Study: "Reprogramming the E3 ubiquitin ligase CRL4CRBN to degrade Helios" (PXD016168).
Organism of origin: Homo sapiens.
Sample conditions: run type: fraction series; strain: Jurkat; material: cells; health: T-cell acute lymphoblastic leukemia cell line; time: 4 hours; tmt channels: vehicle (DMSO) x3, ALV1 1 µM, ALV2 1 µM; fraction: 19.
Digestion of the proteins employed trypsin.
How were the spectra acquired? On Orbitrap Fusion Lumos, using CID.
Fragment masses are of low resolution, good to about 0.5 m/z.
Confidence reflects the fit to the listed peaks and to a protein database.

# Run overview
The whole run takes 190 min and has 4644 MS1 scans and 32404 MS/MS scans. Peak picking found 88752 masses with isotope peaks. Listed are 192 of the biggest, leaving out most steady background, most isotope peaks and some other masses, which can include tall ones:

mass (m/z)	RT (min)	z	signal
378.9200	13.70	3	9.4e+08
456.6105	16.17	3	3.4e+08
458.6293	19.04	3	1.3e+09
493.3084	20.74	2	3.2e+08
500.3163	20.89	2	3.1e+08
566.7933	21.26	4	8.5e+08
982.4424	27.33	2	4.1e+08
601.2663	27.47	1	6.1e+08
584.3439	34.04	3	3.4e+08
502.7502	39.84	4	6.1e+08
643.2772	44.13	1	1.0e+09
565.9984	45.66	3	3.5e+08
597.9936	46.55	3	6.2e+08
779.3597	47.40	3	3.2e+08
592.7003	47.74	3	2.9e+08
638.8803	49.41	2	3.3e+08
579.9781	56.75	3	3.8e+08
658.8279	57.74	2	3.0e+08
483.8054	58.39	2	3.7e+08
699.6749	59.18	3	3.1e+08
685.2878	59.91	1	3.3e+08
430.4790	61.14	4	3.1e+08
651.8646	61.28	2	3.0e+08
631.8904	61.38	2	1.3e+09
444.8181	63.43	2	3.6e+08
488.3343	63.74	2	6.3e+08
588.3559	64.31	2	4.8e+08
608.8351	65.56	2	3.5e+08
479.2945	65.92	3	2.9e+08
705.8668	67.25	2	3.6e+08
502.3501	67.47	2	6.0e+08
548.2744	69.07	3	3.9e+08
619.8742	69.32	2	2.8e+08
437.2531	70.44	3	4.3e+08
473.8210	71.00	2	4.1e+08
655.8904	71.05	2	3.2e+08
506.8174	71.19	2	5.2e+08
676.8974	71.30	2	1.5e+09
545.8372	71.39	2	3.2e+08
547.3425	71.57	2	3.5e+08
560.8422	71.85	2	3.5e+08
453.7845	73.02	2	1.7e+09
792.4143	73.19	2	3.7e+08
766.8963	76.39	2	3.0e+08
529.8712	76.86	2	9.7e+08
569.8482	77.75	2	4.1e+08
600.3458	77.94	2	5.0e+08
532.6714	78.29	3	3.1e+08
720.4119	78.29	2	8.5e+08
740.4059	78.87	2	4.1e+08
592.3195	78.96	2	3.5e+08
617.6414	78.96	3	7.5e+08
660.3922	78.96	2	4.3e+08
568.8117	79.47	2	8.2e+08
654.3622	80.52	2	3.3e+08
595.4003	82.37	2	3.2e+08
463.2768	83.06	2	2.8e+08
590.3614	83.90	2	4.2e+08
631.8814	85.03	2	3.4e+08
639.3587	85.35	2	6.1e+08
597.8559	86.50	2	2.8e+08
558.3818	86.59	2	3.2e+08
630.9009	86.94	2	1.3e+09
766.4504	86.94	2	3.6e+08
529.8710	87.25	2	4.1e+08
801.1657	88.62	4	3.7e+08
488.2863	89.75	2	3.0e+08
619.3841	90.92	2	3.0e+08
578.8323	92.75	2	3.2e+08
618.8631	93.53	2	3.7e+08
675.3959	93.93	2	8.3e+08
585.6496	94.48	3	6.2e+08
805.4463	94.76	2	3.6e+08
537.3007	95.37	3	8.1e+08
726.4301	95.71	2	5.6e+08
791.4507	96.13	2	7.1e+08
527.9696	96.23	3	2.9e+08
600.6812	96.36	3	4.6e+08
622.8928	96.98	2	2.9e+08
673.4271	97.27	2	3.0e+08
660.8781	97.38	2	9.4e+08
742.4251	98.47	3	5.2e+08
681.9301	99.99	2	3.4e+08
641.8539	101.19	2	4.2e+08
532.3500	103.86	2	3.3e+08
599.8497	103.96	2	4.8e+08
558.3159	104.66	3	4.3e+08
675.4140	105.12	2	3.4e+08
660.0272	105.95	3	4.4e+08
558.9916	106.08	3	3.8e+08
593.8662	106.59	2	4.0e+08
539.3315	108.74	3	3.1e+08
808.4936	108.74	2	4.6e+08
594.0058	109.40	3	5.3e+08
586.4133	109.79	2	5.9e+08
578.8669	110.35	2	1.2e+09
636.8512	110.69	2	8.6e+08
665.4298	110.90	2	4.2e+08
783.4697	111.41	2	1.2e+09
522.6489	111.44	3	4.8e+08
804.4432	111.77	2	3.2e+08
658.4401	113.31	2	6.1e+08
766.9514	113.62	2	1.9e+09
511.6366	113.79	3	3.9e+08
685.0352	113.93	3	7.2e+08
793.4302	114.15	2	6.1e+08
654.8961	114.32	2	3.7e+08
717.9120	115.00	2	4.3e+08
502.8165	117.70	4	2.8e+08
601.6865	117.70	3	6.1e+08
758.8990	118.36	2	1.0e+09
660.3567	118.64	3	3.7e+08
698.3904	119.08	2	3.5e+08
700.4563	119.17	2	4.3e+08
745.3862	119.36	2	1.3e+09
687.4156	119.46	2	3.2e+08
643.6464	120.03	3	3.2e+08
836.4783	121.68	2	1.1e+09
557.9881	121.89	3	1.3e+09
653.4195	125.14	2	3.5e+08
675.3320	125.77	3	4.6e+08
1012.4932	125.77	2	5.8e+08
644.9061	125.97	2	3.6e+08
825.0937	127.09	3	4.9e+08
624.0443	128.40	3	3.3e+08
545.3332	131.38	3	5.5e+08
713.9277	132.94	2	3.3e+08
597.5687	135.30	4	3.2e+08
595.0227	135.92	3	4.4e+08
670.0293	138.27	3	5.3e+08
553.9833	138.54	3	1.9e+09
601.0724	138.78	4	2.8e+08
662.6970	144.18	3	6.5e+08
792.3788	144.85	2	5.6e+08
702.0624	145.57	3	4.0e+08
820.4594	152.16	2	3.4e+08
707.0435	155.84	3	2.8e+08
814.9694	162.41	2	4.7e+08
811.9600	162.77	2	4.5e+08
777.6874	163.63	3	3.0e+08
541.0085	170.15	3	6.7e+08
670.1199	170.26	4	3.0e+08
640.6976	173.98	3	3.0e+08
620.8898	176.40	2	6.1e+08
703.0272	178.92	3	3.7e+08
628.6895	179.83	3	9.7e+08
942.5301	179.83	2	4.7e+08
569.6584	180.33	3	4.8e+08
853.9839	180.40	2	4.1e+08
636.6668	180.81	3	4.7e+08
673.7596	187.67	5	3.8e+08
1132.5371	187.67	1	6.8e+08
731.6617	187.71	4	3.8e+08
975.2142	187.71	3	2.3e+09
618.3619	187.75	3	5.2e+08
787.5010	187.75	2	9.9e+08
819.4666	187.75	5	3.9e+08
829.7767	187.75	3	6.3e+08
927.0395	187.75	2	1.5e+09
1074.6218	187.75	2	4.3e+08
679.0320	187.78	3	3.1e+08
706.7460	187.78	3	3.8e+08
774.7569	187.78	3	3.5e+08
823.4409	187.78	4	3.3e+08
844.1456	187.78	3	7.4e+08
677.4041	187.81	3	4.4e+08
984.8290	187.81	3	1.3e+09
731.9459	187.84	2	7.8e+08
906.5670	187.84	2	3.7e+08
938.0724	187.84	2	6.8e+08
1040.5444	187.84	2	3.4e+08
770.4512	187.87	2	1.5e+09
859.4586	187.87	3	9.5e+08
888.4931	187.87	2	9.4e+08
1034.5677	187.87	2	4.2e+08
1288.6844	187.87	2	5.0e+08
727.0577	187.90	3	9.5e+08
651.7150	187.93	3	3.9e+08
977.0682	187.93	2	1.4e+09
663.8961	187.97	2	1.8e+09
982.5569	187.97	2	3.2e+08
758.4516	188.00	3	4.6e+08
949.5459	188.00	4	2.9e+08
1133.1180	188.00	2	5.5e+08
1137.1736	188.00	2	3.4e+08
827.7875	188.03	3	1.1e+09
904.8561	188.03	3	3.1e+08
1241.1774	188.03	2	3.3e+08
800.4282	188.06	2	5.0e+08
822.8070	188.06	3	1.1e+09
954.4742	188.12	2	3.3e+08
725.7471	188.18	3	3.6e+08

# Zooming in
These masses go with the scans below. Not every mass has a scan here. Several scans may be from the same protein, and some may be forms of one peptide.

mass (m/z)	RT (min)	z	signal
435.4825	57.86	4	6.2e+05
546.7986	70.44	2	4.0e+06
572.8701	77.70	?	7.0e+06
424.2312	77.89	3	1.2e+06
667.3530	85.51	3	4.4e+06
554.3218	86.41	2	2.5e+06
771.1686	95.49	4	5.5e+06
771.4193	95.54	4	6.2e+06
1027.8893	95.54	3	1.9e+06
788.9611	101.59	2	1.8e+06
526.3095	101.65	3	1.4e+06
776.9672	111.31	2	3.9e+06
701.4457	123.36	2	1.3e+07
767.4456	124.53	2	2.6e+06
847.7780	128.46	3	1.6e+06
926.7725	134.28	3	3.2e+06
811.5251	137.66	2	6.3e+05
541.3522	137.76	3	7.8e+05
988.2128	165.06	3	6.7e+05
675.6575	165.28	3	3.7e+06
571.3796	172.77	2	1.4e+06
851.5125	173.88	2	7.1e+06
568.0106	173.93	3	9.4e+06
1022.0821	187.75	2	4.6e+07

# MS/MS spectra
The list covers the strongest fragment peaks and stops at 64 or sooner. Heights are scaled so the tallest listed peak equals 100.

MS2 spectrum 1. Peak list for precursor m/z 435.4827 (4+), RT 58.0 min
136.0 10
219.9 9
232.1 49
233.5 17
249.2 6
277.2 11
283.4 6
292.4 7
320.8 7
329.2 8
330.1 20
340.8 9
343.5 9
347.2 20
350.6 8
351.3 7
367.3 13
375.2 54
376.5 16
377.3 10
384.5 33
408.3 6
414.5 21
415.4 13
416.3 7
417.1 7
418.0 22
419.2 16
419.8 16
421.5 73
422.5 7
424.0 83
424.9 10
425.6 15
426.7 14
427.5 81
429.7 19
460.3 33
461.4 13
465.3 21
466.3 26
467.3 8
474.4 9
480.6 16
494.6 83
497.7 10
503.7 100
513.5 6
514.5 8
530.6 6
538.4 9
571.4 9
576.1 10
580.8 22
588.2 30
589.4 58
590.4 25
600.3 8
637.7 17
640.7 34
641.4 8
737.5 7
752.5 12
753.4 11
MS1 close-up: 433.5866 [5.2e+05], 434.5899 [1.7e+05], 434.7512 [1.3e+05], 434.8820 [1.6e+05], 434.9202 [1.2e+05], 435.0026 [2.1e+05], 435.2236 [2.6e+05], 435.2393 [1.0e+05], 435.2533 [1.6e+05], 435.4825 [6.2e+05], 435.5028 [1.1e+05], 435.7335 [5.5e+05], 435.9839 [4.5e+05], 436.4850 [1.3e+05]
Fragment ions:
503.7: b11^3+
494.6: b7^2+
427.5: b9^3+
589.4: y5
232.1: y2
640.7: b9^2+
384.5: b8^3+
460.3: y4
588.2: y10^2+
466.3: b2
590.4: y5 isotope
347.2: y3
637.7: y11^2+
425.6: y11^3+
461.4: y4 isotope
752.5: y6
576.1: b8^2+
136.0: Imm-Y
571.4: y5-H2O
340.8: b4^2+
329.2: b1 or y3-H2O
467.3: b2 isotope
737.5: b5
283.4: b3^2+
530.6: y9^2+
Candidate sequences:
1. (tmt)-VHVDGHLYELDGR: near certain

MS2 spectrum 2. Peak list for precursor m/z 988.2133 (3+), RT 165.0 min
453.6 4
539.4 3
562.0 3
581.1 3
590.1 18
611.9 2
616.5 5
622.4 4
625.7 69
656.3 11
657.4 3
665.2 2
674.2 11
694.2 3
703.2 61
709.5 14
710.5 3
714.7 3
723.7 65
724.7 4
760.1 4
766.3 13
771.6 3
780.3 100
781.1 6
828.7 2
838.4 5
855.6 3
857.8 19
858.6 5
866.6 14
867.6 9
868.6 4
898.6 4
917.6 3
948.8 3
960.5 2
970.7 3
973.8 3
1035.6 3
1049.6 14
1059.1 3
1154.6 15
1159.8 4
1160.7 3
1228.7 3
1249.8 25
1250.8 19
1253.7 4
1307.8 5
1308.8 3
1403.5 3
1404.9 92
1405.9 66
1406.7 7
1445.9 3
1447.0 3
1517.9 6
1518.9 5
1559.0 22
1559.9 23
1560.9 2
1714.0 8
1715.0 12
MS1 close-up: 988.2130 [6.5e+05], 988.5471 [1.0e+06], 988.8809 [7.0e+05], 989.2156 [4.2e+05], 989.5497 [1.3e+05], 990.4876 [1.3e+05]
Fragment ions:
780.3: b14^2+
1404.9: y14
625.7: b11^2+
1405.9: y14 isotope
723.7: b13^2+
703.2: y14^2+
1249.8: b11
1559.9: b14 isotope
1559.0: b14
857.8: y17^2+
1250.8: b11 isotope
590.1: b10^2+
1154.6: b22^2+
866.6: y8
1049.6: b20^2+
709.5: b5
674.2: b12^2+
656.3: y6
867.6: y8 isotope
1714.0: y17
1517.9: y15
1518.9: y15 isotope
1307.8: y13
622.4: b4
710.5: b5 isotope
1308.8: y13 isotope
1445.9: b13
657.4: y6 isotope
828.7: b15^2+
Candidate sequences:
1. (tmt)-AALHSPVSEGAPVIPPSSGLPLPTPDAR: very likely

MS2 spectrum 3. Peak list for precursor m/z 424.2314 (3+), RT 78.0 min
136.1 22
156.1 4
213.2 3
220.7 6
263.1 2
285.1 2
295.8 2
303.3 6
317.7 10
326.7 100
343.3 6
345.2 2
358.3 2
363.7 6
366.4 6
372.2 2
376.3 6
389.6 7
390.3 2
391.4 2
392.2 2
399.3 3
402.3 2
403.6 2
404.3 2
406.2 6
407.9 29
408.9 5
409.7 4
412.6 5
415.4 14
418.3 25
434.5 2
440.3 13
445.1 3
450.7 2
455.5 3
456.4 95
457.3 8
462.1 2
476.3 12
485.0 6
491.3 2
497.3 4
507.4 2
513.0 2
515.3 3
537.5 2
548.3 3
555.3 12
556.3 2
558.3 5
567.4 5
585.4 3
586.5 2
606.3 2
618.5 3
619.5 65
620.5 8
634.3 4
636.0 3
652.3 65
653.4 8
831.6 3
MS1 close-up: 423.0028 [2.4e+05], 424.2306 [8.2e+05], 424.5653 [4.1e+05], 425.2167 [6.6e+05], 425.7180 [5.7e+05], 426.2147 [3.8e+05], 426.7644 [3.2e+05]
Fragment ions:
326.7: y5^2+
456.4: b2
619.5: b3
652.3: y5
418.3: prec-H2O^3+
136.1: Imm-Y
440.3: y3
555.3: y4
317.7: y5-H2O^2+
457.3: b2 isotope
653.4: y5 isotope
620.5: b3 isotope
343.3: b1
220.7: y3^2+
485.0: b6^2+
558.3: b7^2+
634.3: y5-H2O
156.1: y1
831.6: b5
285.1: y2-H2O
556.3: y4 isotope
Candidate sequences:
1. (tmt)-LLYPDHFH: near certain

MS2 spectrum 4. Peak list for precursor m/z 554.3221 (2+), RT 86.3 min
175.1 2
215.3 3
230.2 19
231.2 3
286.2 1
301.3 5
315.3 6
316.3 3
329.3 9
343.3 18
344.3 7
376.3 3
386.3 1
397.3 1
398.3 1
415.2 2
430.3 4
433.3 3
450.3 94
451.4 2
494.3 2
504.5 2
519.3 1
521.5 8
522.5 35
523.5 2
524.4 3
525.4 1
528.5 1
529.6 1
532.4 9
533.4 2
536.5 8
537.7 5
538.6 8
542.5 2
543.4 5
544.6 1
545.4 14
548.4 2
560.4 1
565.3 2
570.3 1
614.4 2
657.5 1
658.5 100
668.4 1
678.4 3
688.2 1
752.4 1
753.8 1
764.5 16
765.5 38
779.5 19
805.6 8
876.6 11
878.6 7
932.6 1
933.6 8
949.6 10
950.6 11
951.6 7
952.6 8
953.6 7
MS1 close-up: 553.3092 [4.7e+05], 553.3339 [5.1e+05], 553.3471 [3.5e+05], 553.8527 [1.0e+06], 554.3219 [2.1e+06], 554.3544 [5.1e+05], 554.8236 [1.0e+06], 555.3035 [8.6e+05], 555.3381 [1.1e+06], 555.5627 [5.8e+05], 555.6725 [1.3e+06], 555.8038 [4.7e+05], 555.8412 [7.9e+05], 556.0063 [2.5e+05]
Fragment ions:
658.5: b4
450.3: y4
779.5: y7
545.4: prec-H2O^2+
876.6: b6
329.3: b1
933.6: b7
805.6: b5
301.3: a1
543.4: b3
430.3: b2
678.4: y6
433.3: y4-NH3
215.3: y2-NH3
565.3: y5
451.4: y4 isotope
175.1: y1
544.6: b3 isotope
Candidate sequences:
1. (tmt)-VTIDFAGR: near certain

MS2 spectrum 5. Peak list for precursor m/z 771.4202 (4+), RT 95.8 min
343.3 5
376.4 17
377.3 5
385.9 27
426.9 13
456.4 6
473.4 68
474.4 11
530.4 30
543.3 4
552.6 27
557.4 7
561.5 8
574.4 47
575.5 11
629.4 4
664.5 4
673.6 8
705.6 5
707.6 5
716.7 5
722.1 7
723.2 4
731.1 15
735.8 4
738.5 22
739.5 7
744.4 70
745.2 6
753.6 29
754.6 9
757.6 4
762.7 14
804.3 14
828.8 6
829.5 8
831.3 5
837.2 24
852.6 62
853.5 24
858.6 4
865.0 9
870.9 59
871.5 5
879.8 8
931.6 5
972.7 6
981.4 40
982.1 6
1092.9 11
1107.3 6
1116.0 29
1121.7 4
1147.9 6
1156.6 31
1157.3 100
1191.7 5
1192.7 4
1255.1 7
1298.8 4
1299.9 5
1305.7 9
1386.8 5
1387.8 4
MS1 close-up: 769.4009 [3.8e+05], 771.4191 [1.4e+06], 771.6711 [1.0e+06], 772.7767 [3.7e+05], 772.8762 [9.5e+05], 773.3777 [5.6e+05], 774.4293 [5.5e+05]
Fragment ions:
744.4: y19^3+
473.4: y2
852.6: b6
574.4: y3
981.4: y16^2+
1156.6: b20^2+
753.6: b5 or y5-NH3
1116.0: y19^2+
385.9: y5^2+
853.5: b6 isotope
738.5: y19-H2O^3+ or y19-NH3^3+
376.4: y1
426.9: b6^2+
575.5: y3 isotope
474.4: y2 isotope
1092.9: b19^2+
561.5: b9^2+
673.6: y4
456.4: y2-NH3
377.3: y1 isotope
1386.8: y11-NH3
1387.8: y11-NH3 isotope
1121.7: b9
Candidate sequences:
1. (tmt)-TPEPVVPTAPEPHPTTSTDQPVTPK(tmt) at M+1: very likely

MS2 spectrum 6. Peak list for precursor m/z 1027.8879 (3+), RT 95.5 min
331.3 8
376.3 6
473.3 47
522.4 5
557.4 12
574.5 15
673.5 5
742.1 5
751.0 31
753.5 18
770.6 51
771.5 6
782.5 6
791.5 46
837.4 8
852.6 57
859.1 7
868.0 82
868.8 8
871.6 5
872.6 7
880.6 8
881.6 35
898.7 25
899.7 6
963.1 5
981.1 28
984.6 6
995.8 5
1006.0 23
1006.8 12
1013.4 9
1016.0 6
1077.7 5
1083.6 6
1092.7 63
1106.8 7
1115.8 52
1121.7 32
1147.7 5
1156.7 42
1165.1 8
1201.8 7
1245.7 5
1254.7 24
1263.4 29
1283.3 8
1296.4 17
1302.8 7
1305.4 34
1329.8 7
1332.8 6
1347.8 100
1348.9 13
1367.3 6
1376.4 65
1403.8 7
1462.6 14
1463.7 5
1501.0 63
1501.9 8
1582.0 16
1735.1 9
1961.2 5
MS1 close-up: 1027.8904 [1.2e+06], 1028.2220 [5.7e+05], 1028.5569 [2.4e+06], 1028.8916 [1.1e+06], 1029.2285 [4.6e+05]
Fragment ions:
1347.8: b11
868.0: y14^2+
1376.4: y24^2+
1501.0: y12
1092.7: b19^2+
852.6: b6
1115.8: y19^2+
770.6: y5
473.3: y2
791.5: b13^2+
1156.7: b20^2+
881.6: b15-H2O^2+ or y6-NH3
1305.4: b23^2+
1121.7: b9
751.0: y12^2+
1263.4: y22^2+
981.1: y16^2+
898.7: y6
753.5: b5
1296.4: b23-H2O^2+
1582.0: b13
574.5: y3
1348.9: b11 isotope
557.4: b3
1735.1: y14
1501.9: y12 isotope
1165.1: y20^2+
331.3: b1
880.6: y6-H2O
1201.8: y9
859.1: y14-H2O^2+
1329.8: b11-H2O
1106.8: y19-H2O^2+
1403.8: y11
1302.8: y10
899.7: y6 isotope
782.5: b13-H2O^2+
771.5: y5 isotope
984.6: b17^2+
1083.6: b19-H2O^2+
376.3: y1
1367.3: y24-H2O^2+
1961.2: y16
1147.7: b20-H2O^2+
673.5: y4
1245.7: b22-H2O^2+
995.8: y7-H2O
742.1: y12-H2O^2+
Candidate sequences:
1. (tmt)-TPEPVVPTAPEPHPTTSTDQPVTPK(tmt): near certain

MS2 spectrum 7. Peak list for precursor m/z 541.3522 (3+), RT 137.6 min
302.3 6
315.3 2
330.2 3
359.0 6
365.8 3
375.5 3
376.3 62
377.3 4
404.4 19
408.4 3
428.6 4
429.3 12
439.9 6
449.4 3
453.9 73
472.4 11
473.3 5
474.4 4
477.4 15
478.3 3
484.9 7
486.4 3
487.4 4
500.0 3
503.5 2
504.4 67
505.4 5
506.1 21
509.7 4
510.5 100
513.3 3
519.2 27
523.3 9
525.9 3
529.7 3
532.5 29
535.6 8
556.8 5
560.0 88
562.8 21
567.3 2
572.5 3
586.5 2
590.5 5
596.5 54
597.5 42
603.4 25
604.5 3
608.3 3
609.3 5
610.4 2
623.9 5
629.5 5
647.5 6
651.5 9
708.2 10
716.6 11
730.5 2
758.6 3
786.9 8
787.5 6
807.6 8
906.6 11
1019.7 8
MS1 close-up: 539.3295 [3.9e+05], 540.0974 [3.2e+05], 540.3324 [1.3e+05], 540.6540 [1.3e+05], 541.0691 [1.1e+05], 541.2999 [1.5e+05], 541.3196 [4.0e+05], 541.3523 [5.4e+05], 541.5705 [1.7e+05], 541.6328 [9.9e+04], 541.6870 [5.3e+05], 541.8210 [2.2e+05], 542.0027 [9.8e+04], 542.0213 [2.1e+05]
Fragment ions:
510.5: b8^2+
560.0: b9^2+
453.9: b7^2+
504.4: y2
376.3: y1
603.4: y3
404.4: b6^2+
906.6: b7
716.6: y4
1019.7: b8
807.6: b6
623.9: b10^2+
505.4: y2 isotope
487.4: y2-NH3
377.3: y1 isotope
604.5: y3 isotope
408.4: y5^2+
486.4: y2-H2O
586.5: y3-NH3
Candidate sequences:
1. (tmt)-PGPVQVVLVQK(tmt): near certain

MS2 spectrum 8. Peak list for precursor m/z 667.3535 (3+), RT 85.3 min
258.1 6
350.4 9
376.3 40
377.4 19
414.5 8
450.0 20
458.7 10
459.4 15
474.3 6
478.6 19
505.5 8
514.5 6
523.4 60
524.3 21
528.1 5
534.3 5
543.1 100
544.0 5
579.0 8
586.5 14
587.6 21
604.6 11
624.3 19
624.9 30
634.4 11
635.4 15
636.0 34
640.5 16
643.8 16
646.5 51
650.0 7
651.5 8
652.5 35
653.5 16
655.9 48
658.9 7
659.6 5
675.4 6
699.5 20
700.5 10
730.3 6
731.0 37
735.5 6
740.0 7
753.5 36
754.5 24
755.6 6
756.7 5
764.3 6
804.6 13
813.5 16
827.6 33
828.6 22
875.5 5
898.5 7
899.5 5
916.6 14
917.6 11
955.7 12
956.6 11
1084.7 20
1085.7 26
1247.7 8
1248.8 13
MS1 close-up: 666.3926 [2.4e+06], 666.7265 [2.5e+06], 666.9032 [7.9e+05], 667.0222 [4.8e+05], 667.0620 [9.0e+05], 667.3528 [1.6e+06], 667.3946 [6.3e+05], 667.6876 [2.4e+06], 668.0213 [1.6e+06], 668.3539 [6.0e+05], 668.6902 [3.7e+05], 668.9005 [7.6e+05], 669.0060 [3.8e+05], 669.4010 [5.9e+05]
Fragment ions:
543.1: b7^2+
523.4: y2
376.3: y1
753.5: y4
652.5: y3
827.6: b5
828.6: b5 isotope
587.6: y7^2+
524.3: y2 isotope
1084.7: b7
699.5: b4
478.6: b6^2+
653.5: y3 isotope
635.4: y3-NH3
916.6: y5
586.5: b3
955.7: b6
634.4: y3-H2O
700.5: b4 isotope
350.4: b4^2+
505.5: y2-H2O
651.5: y8^2+
1247.7: b8
898.5: y5-H2O
735.5: y4-H2O
514.5: y6-H2O^2+
Candidate sequences:
1. (tmt)-VEQLQQEYTEM(ox)K(tmt): near certain

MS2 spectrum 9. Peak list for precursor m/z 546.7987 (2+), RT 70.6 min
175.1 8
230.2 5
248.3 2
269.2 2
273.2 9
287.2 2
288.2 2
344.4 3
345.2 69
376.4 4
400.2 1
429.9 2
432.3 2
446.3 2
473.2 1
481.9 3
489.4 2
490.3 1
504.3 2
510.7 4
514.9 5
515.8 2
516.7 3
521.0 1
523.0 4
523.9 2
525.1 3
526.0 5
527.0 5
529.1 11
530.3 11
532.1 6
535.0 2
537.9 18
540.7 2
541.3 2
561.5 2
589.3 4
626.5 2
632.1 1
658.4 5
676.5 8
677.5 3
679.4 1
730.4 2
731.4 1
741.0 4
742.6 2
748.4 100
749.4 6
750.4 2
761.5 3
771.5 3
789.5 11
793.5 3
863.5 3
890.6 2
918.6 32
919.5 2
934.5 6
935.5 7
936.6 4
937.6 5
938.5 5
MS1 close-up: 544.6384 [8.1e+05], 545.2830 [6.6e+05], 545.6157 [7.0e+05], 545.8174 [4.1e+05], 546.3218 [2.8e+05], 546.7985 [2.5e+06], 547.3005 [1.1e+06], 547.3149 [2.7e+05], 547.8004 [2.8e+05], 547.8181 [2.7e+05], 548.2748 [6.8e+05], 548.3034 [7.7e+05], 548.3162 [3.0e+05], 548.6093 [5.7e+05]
Fragment ions:
748.4: y6
345.2: b1
918.6: b6
537.9: prec-H2O^2+
789.5: b5
676.5: b4
175.1: y1
749.4: y6 isotope
658.4: b4-H2O
589.3: b3
771.5: b5-H2O
677.5: b4 isotope
761.5: a5
504.3: y4
730.4: y6-H2O
287.2: y2-NH3
919.5: b6 isotope
Candidate sequences:
1. (tmt)-DPFSIER: very likely

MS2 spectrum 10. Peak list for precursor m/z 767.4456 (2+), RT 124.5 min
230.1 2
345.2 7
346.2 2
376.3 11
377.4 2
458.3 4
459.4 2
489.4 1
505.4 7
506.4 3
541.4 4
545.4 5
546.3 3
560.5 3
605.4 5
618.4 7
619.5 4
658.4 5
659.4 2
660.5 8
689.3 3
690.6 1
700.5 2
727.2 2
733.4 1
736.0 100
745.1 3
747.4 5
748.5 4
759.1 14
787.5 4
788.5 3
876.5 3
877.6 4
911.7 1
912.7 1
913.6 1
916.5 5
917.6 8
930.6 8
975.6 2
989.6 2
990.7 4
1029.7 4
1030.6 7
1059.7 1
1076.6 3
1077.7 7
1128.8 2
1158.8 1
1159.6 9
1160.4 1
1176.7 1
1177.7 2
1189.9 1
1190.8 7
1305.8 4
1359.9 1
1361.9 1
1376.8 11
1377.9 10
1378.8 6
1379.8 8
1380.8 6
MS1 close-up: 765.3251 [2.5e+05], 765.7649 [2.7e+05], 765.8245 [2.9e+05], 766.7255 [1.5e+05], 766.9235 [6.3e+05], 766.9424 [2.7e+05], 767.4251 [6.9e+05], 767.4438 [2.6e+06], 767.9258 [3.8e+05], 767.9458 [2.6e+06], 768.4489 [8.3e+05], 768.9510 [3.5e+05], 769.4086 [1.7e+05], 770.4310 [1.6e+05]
Fragment ions: no assignments
Candidate sequences: unidentified

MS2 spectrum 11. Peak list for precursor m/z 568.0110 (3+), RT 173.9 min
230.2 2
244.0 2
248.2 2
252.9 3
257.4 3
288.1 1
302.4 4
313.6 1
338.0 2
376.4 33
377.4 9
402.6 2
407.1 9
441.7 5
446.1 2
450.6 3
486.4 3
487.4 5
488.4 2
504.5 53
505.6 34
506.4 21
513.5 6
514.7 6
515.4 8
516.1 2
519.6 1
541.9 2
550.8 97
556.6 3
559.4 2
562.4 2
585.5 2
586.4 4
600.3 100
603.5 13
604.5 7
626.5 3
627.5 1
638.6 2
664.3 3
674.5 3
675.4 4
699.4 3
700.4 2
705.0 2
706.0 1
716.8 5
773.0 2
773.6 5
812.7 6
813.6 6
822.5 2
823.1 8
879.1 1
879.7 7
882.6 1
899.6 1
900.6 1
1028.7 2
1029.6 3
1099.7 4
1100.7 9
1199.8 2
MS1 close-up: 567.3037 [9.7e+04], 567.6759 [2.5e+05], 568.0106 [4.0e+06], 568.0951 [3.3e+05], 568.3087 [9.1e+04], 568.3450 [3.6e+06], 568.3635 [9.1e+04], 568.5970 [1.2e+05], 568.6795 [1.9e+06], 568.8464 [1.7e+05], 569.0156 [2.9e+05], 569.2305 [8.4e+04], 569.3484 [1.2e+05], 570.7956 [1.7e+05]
Fragment ions:
600.3: b10^2+
550.8: b9^2+
504.5: y2
376.4: y1
603.5: y3
407.1: b6^2+
377.4: y1 isotope
604.5: y3 isotope
812.7: b6
487.4: y2-NH3
302.4: y3^2+
1099.7: b9
674.5: y4
252.9: y2^2+
699.4: b5
486.4: y2-H2O
446.1: y6^2+
338.0: y4^2+
585.5: y3-H2O
488.4: y2-NH3 isotope
1028.7: b8
899.6: b7
Candidate sequences:
1. (tmt)-LGADLLSEAVQK(tmt): near certain

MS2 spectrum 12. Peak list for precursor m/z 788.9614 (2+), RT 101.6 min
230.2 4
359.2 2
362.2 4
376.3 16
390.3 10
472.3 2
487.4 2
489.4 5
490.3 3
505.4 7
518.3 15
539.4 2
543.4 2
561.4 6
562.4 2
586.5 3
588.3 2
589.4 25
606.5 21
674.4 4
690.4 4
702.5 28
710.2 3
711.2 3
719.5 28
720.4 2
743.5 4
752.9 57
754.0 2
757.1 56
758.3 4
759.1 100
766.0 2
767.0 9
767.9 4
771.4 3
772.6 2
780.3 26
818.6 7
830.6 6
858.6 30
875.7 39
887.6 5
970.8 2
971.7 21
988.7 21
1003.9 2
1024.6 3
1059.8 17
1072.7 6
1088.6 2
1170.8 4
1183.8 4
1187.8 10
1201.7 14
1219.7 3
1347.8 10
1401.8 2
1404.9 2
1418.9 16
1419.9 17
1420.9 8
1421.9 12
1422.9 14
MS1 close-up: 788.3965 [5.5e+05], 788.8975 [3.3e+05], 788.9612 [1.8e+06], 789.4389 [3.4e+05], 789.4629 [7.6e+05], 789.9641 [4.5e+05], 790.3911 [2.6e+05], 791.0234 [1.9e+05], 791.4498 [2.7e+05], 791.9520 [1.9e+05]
Fragment ions:
875.7: y6
858.6: b6
719.5: y4
702.5: b4
780.3: prec-H2O^2+
589.4: b3
971.7: b7 or y7-NH3
988.7: y7
606.5: y3
1059.8: y8
376.3: y1
518.3: b2
1201.7: b9
1187.8: y9
390.3: b1
505.4: y2
818.6: y5
1072.7: b8
561.4: a3
830.6: a6
362.2: a1
1170.8: y9-NH3
1183.8: b9-H2O
674.4: a4
970.8: y7-H2O
720.4: y4 isotope
487.4: y2-H2O
Candidate sequences:
1. (tmt)-C(cam)QALGVITEK(tmt): near certain

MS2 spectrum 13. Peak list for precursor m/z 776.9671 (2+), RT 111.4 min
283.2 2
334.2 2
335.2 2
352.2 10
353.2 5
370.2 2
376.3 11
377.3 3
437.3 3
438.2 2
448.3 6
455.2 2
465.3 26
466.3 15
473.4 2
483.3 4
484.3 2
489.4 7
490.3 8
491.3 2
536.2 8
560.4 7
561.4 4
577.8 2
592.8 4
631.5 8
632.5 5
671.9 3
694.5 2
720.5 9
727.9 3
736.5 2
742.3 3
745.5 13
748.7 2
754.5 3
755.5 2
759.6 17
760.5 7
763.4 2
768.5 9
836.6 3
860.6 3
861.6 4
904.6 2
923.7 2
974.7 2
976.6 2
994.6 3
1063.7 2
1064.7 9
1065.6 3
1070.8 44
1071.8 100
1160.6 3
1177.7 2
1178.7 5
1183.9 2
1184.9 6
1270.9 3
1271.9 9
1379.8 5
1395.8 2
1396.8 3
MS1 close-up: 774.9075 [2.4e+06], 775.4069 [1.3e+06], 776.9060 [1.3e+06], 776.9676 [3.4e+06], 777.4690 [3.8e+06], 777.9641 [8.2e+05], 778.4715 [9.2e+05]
Fragment ions:
1070.8: y8
465.3: b5-H2O
759.6: y5
376.3: y1
352.2: b4-H2O
1064.7: b11
536.2: y8^2+
631.5: y4
489.4: y2
760.5: y5 isotope
560.4: y3
483.3: b5
1065.6: b11 isotope
377.3: y1 isotope
860.6: y6
1160.6: b12-NH3
1270.9: y10
1177.7: b12
370.2: b4
904.6: b9-H2O
1183.9: y9
976.6: b10-NH3
283.2: b3
484.3: b5 isotope
455.2: a5
Candidate sequences:
1. NPASLPLTQAALK(tmt): near certain

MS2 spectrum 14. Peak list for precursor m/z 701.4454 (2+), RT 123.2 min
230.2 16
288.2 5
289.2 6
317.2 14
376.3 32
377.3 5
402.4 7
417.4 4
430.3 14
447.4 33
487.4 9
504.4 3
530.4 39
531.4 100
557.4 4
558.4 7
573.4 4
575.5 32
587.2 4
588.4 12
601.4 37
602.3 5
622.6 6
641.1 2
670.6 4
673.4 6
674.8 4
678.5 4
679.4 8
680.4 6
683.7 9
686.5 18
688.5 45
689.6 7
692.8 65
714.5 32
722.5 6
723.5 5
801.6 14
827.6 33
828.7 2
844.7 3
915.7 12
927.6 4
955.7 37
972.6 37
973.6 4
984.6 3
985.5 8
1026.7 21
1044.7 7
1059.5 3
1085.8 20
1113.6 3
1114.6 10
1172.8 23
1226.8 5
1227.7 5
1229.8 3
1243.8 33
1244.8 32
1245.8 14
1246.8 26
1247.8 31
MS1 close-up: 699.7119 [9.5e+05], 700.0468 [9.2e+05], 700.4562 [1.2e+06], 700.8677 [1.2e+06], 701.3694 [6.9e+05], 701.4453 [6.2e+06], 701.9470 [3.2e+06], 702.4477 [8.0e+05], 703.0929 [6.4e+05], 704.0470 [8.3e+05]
Fragment ions:
692.8: prec-H2O^2+
688.5: y4
972.6: y7
601.4: b4
955.7: b7
827.6: b6
447.4: y2
575.5: y3
714.5: b5
376.3: y1
1026.7: b8
1085.8: y8
686.5: a5
317.2: b1
801.6: y5
430.3: b2
915.7: y6
487.4: b3
558.4: y3-NH3
402.4: a2
689.6: y4 isotope
289.2: a1
602.3: b4 isotope
377.3: y1 isotope
973.6: y7 isotope
557.4: y3-H2O
573.4: a4
828.7: b6 isotope
Candidate sequences:
1. (tmt)-SLGNILQAK(tmt): near certain

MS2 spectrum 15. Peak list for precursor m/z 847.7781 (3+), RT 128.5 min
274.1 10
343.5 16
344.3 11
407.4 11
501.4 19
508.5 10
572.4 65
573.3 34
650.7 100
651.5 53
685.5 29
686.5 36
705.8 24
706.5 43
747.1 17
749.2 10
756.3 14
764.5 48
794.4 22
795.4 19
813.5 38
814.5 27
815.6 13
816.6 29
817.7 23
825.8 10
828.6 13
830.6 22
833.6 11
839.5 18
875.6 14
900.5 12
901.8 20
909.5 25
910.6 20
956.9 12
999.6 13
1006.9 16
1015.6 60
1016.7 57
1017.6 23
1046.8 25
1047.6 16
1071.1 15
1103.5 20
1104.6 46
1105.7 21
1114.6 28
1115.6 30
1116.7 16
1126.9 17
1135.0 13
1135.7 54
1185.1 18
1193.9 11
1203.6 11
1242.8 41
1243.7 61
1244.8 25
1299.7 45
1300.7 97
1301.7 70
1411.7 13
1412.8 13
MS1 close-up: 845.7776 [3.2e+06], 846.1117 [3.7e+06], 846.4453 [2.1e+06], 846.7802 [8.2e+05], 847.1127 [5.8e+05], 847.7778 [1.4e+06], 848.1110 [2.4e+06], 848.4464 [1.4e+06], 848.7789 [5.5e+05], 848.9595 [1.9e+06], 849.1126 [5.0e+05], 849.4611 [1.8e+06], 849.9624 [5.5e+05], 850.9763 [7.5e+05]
Fragment ions:
650.7: y11^2+
572.4: b4
1015.6: b8
1299.7: y11
1242.8: b10
813.5: b6
685.5: b5
1114.6: b9
909.5: y7
794.4: y6
1103.5: y9
501.4: b3
1135.0: b19^2+
900.5: b7
274.1: y2
Candidate sequences:
1. (tmt)-SLAALQSDVQPVGHDYVEEVR: near certain

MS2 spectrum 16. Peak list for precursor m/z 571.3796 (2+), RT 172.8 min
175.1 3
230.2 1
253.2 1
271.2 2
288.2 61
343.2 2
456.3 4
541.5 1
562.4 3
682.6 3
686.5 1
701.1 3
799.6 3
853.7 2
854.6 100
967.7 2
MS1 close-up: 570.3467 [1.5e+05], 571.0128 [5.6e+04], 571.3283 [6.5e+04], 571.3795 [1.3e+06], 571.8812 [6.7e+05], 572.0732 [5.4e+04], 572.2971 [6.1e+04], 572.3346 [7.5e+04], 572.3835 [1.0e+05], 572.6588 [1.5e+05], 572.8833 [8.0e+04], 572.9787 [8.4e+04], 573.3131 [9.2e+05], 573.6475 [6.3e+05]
Fragment ions:
854.6: b6
288.2: y2
456.3: b2
562.4: prec-H2O^2+
799.6: y7
175.1: y1
682.6: b4
271.2: y2-NH3
343.2: b1
967.7: b7
541.5: a3
Candidate sequences:
1. (tmt)-LIILGDIR: near certain

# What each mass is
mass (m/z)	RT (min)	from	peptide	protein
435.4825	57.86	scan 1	(tmt)-VHVDGHLYELDGR	UCHL3
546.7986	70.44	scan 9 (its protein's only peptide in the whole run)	(tmt)-DPFSIER	CPEB1 (rests on one peptide)
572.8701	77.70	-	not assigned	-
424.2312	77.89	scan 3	(tmt)-LLYPDHFH	PPP5C
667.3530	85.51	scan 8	(tmt)-VEQLQQEYTEM(ox)K(tmt)	TRIM25
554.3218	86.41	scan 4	(tmt)-VTIDFAGR	TRIP4
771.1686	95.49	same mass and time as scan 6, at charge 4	(tmt)-TPEPVVPTAPEPHPTTSTDQPVTPK(tmt)	MDC1
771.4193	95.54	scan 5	(tmt)-TPEPVVPTAPEPHPTTSTDQPVTPK(tmt) at M+1	MDC1
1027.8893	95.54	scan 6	(tmt)-TPEPVVPTAPEPHPTTSTDQPVTPK(tmt)	MDC1
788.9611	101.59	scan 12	(tmt)-C(cam)QALGVITEK(tmt)	ERAL1
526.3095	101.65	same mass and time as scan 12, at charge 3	(tmt)-C(cam)QALGVITEK(tmt)	ERAL1
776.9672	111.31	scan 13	NPASLPLTQAALK(tmt)	TCOF1
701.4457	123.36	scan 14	(tmt)-SLGNILQAK(tmt)	TCOF1
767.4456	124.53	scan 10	not assigned	-
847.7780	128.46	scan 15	(tmt)-SLAALQSDVQPVGHDYVEEVR	ZFR
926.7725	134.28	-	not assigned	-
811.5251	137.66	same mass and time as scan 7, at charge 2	(tmt)-PGPVQVVLVQK(tmt)	ATL3
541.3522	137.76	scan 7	(tmt)-PGPVQVVLVQK(tmt)	ATL3
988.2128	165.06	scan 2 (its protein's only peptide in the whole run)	(tmt)-AALHSPVSEGAPVIPPSSGLPLPTPDAR	SPHK2 (rests on one peptide)
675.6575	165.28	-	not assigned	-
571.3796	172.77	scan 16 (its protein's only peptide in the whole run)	(tmt)-LIILGDIR	HELB (rests on one peptide)
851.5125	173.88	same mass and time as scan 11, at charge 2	(tmt)-LGADLLSEAVQK(tmt)	DDX59
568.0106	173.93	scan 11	(tmt)-LGADLLSEAVQK(tmt)	DDX59
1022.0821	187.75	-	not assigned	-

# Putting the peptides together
- Scans 13 and 14: 2 peptides of Treacle protein (TCOF1, Q13428). These scans cover residues 571-579 and 1066-1078 of its 1488 residues.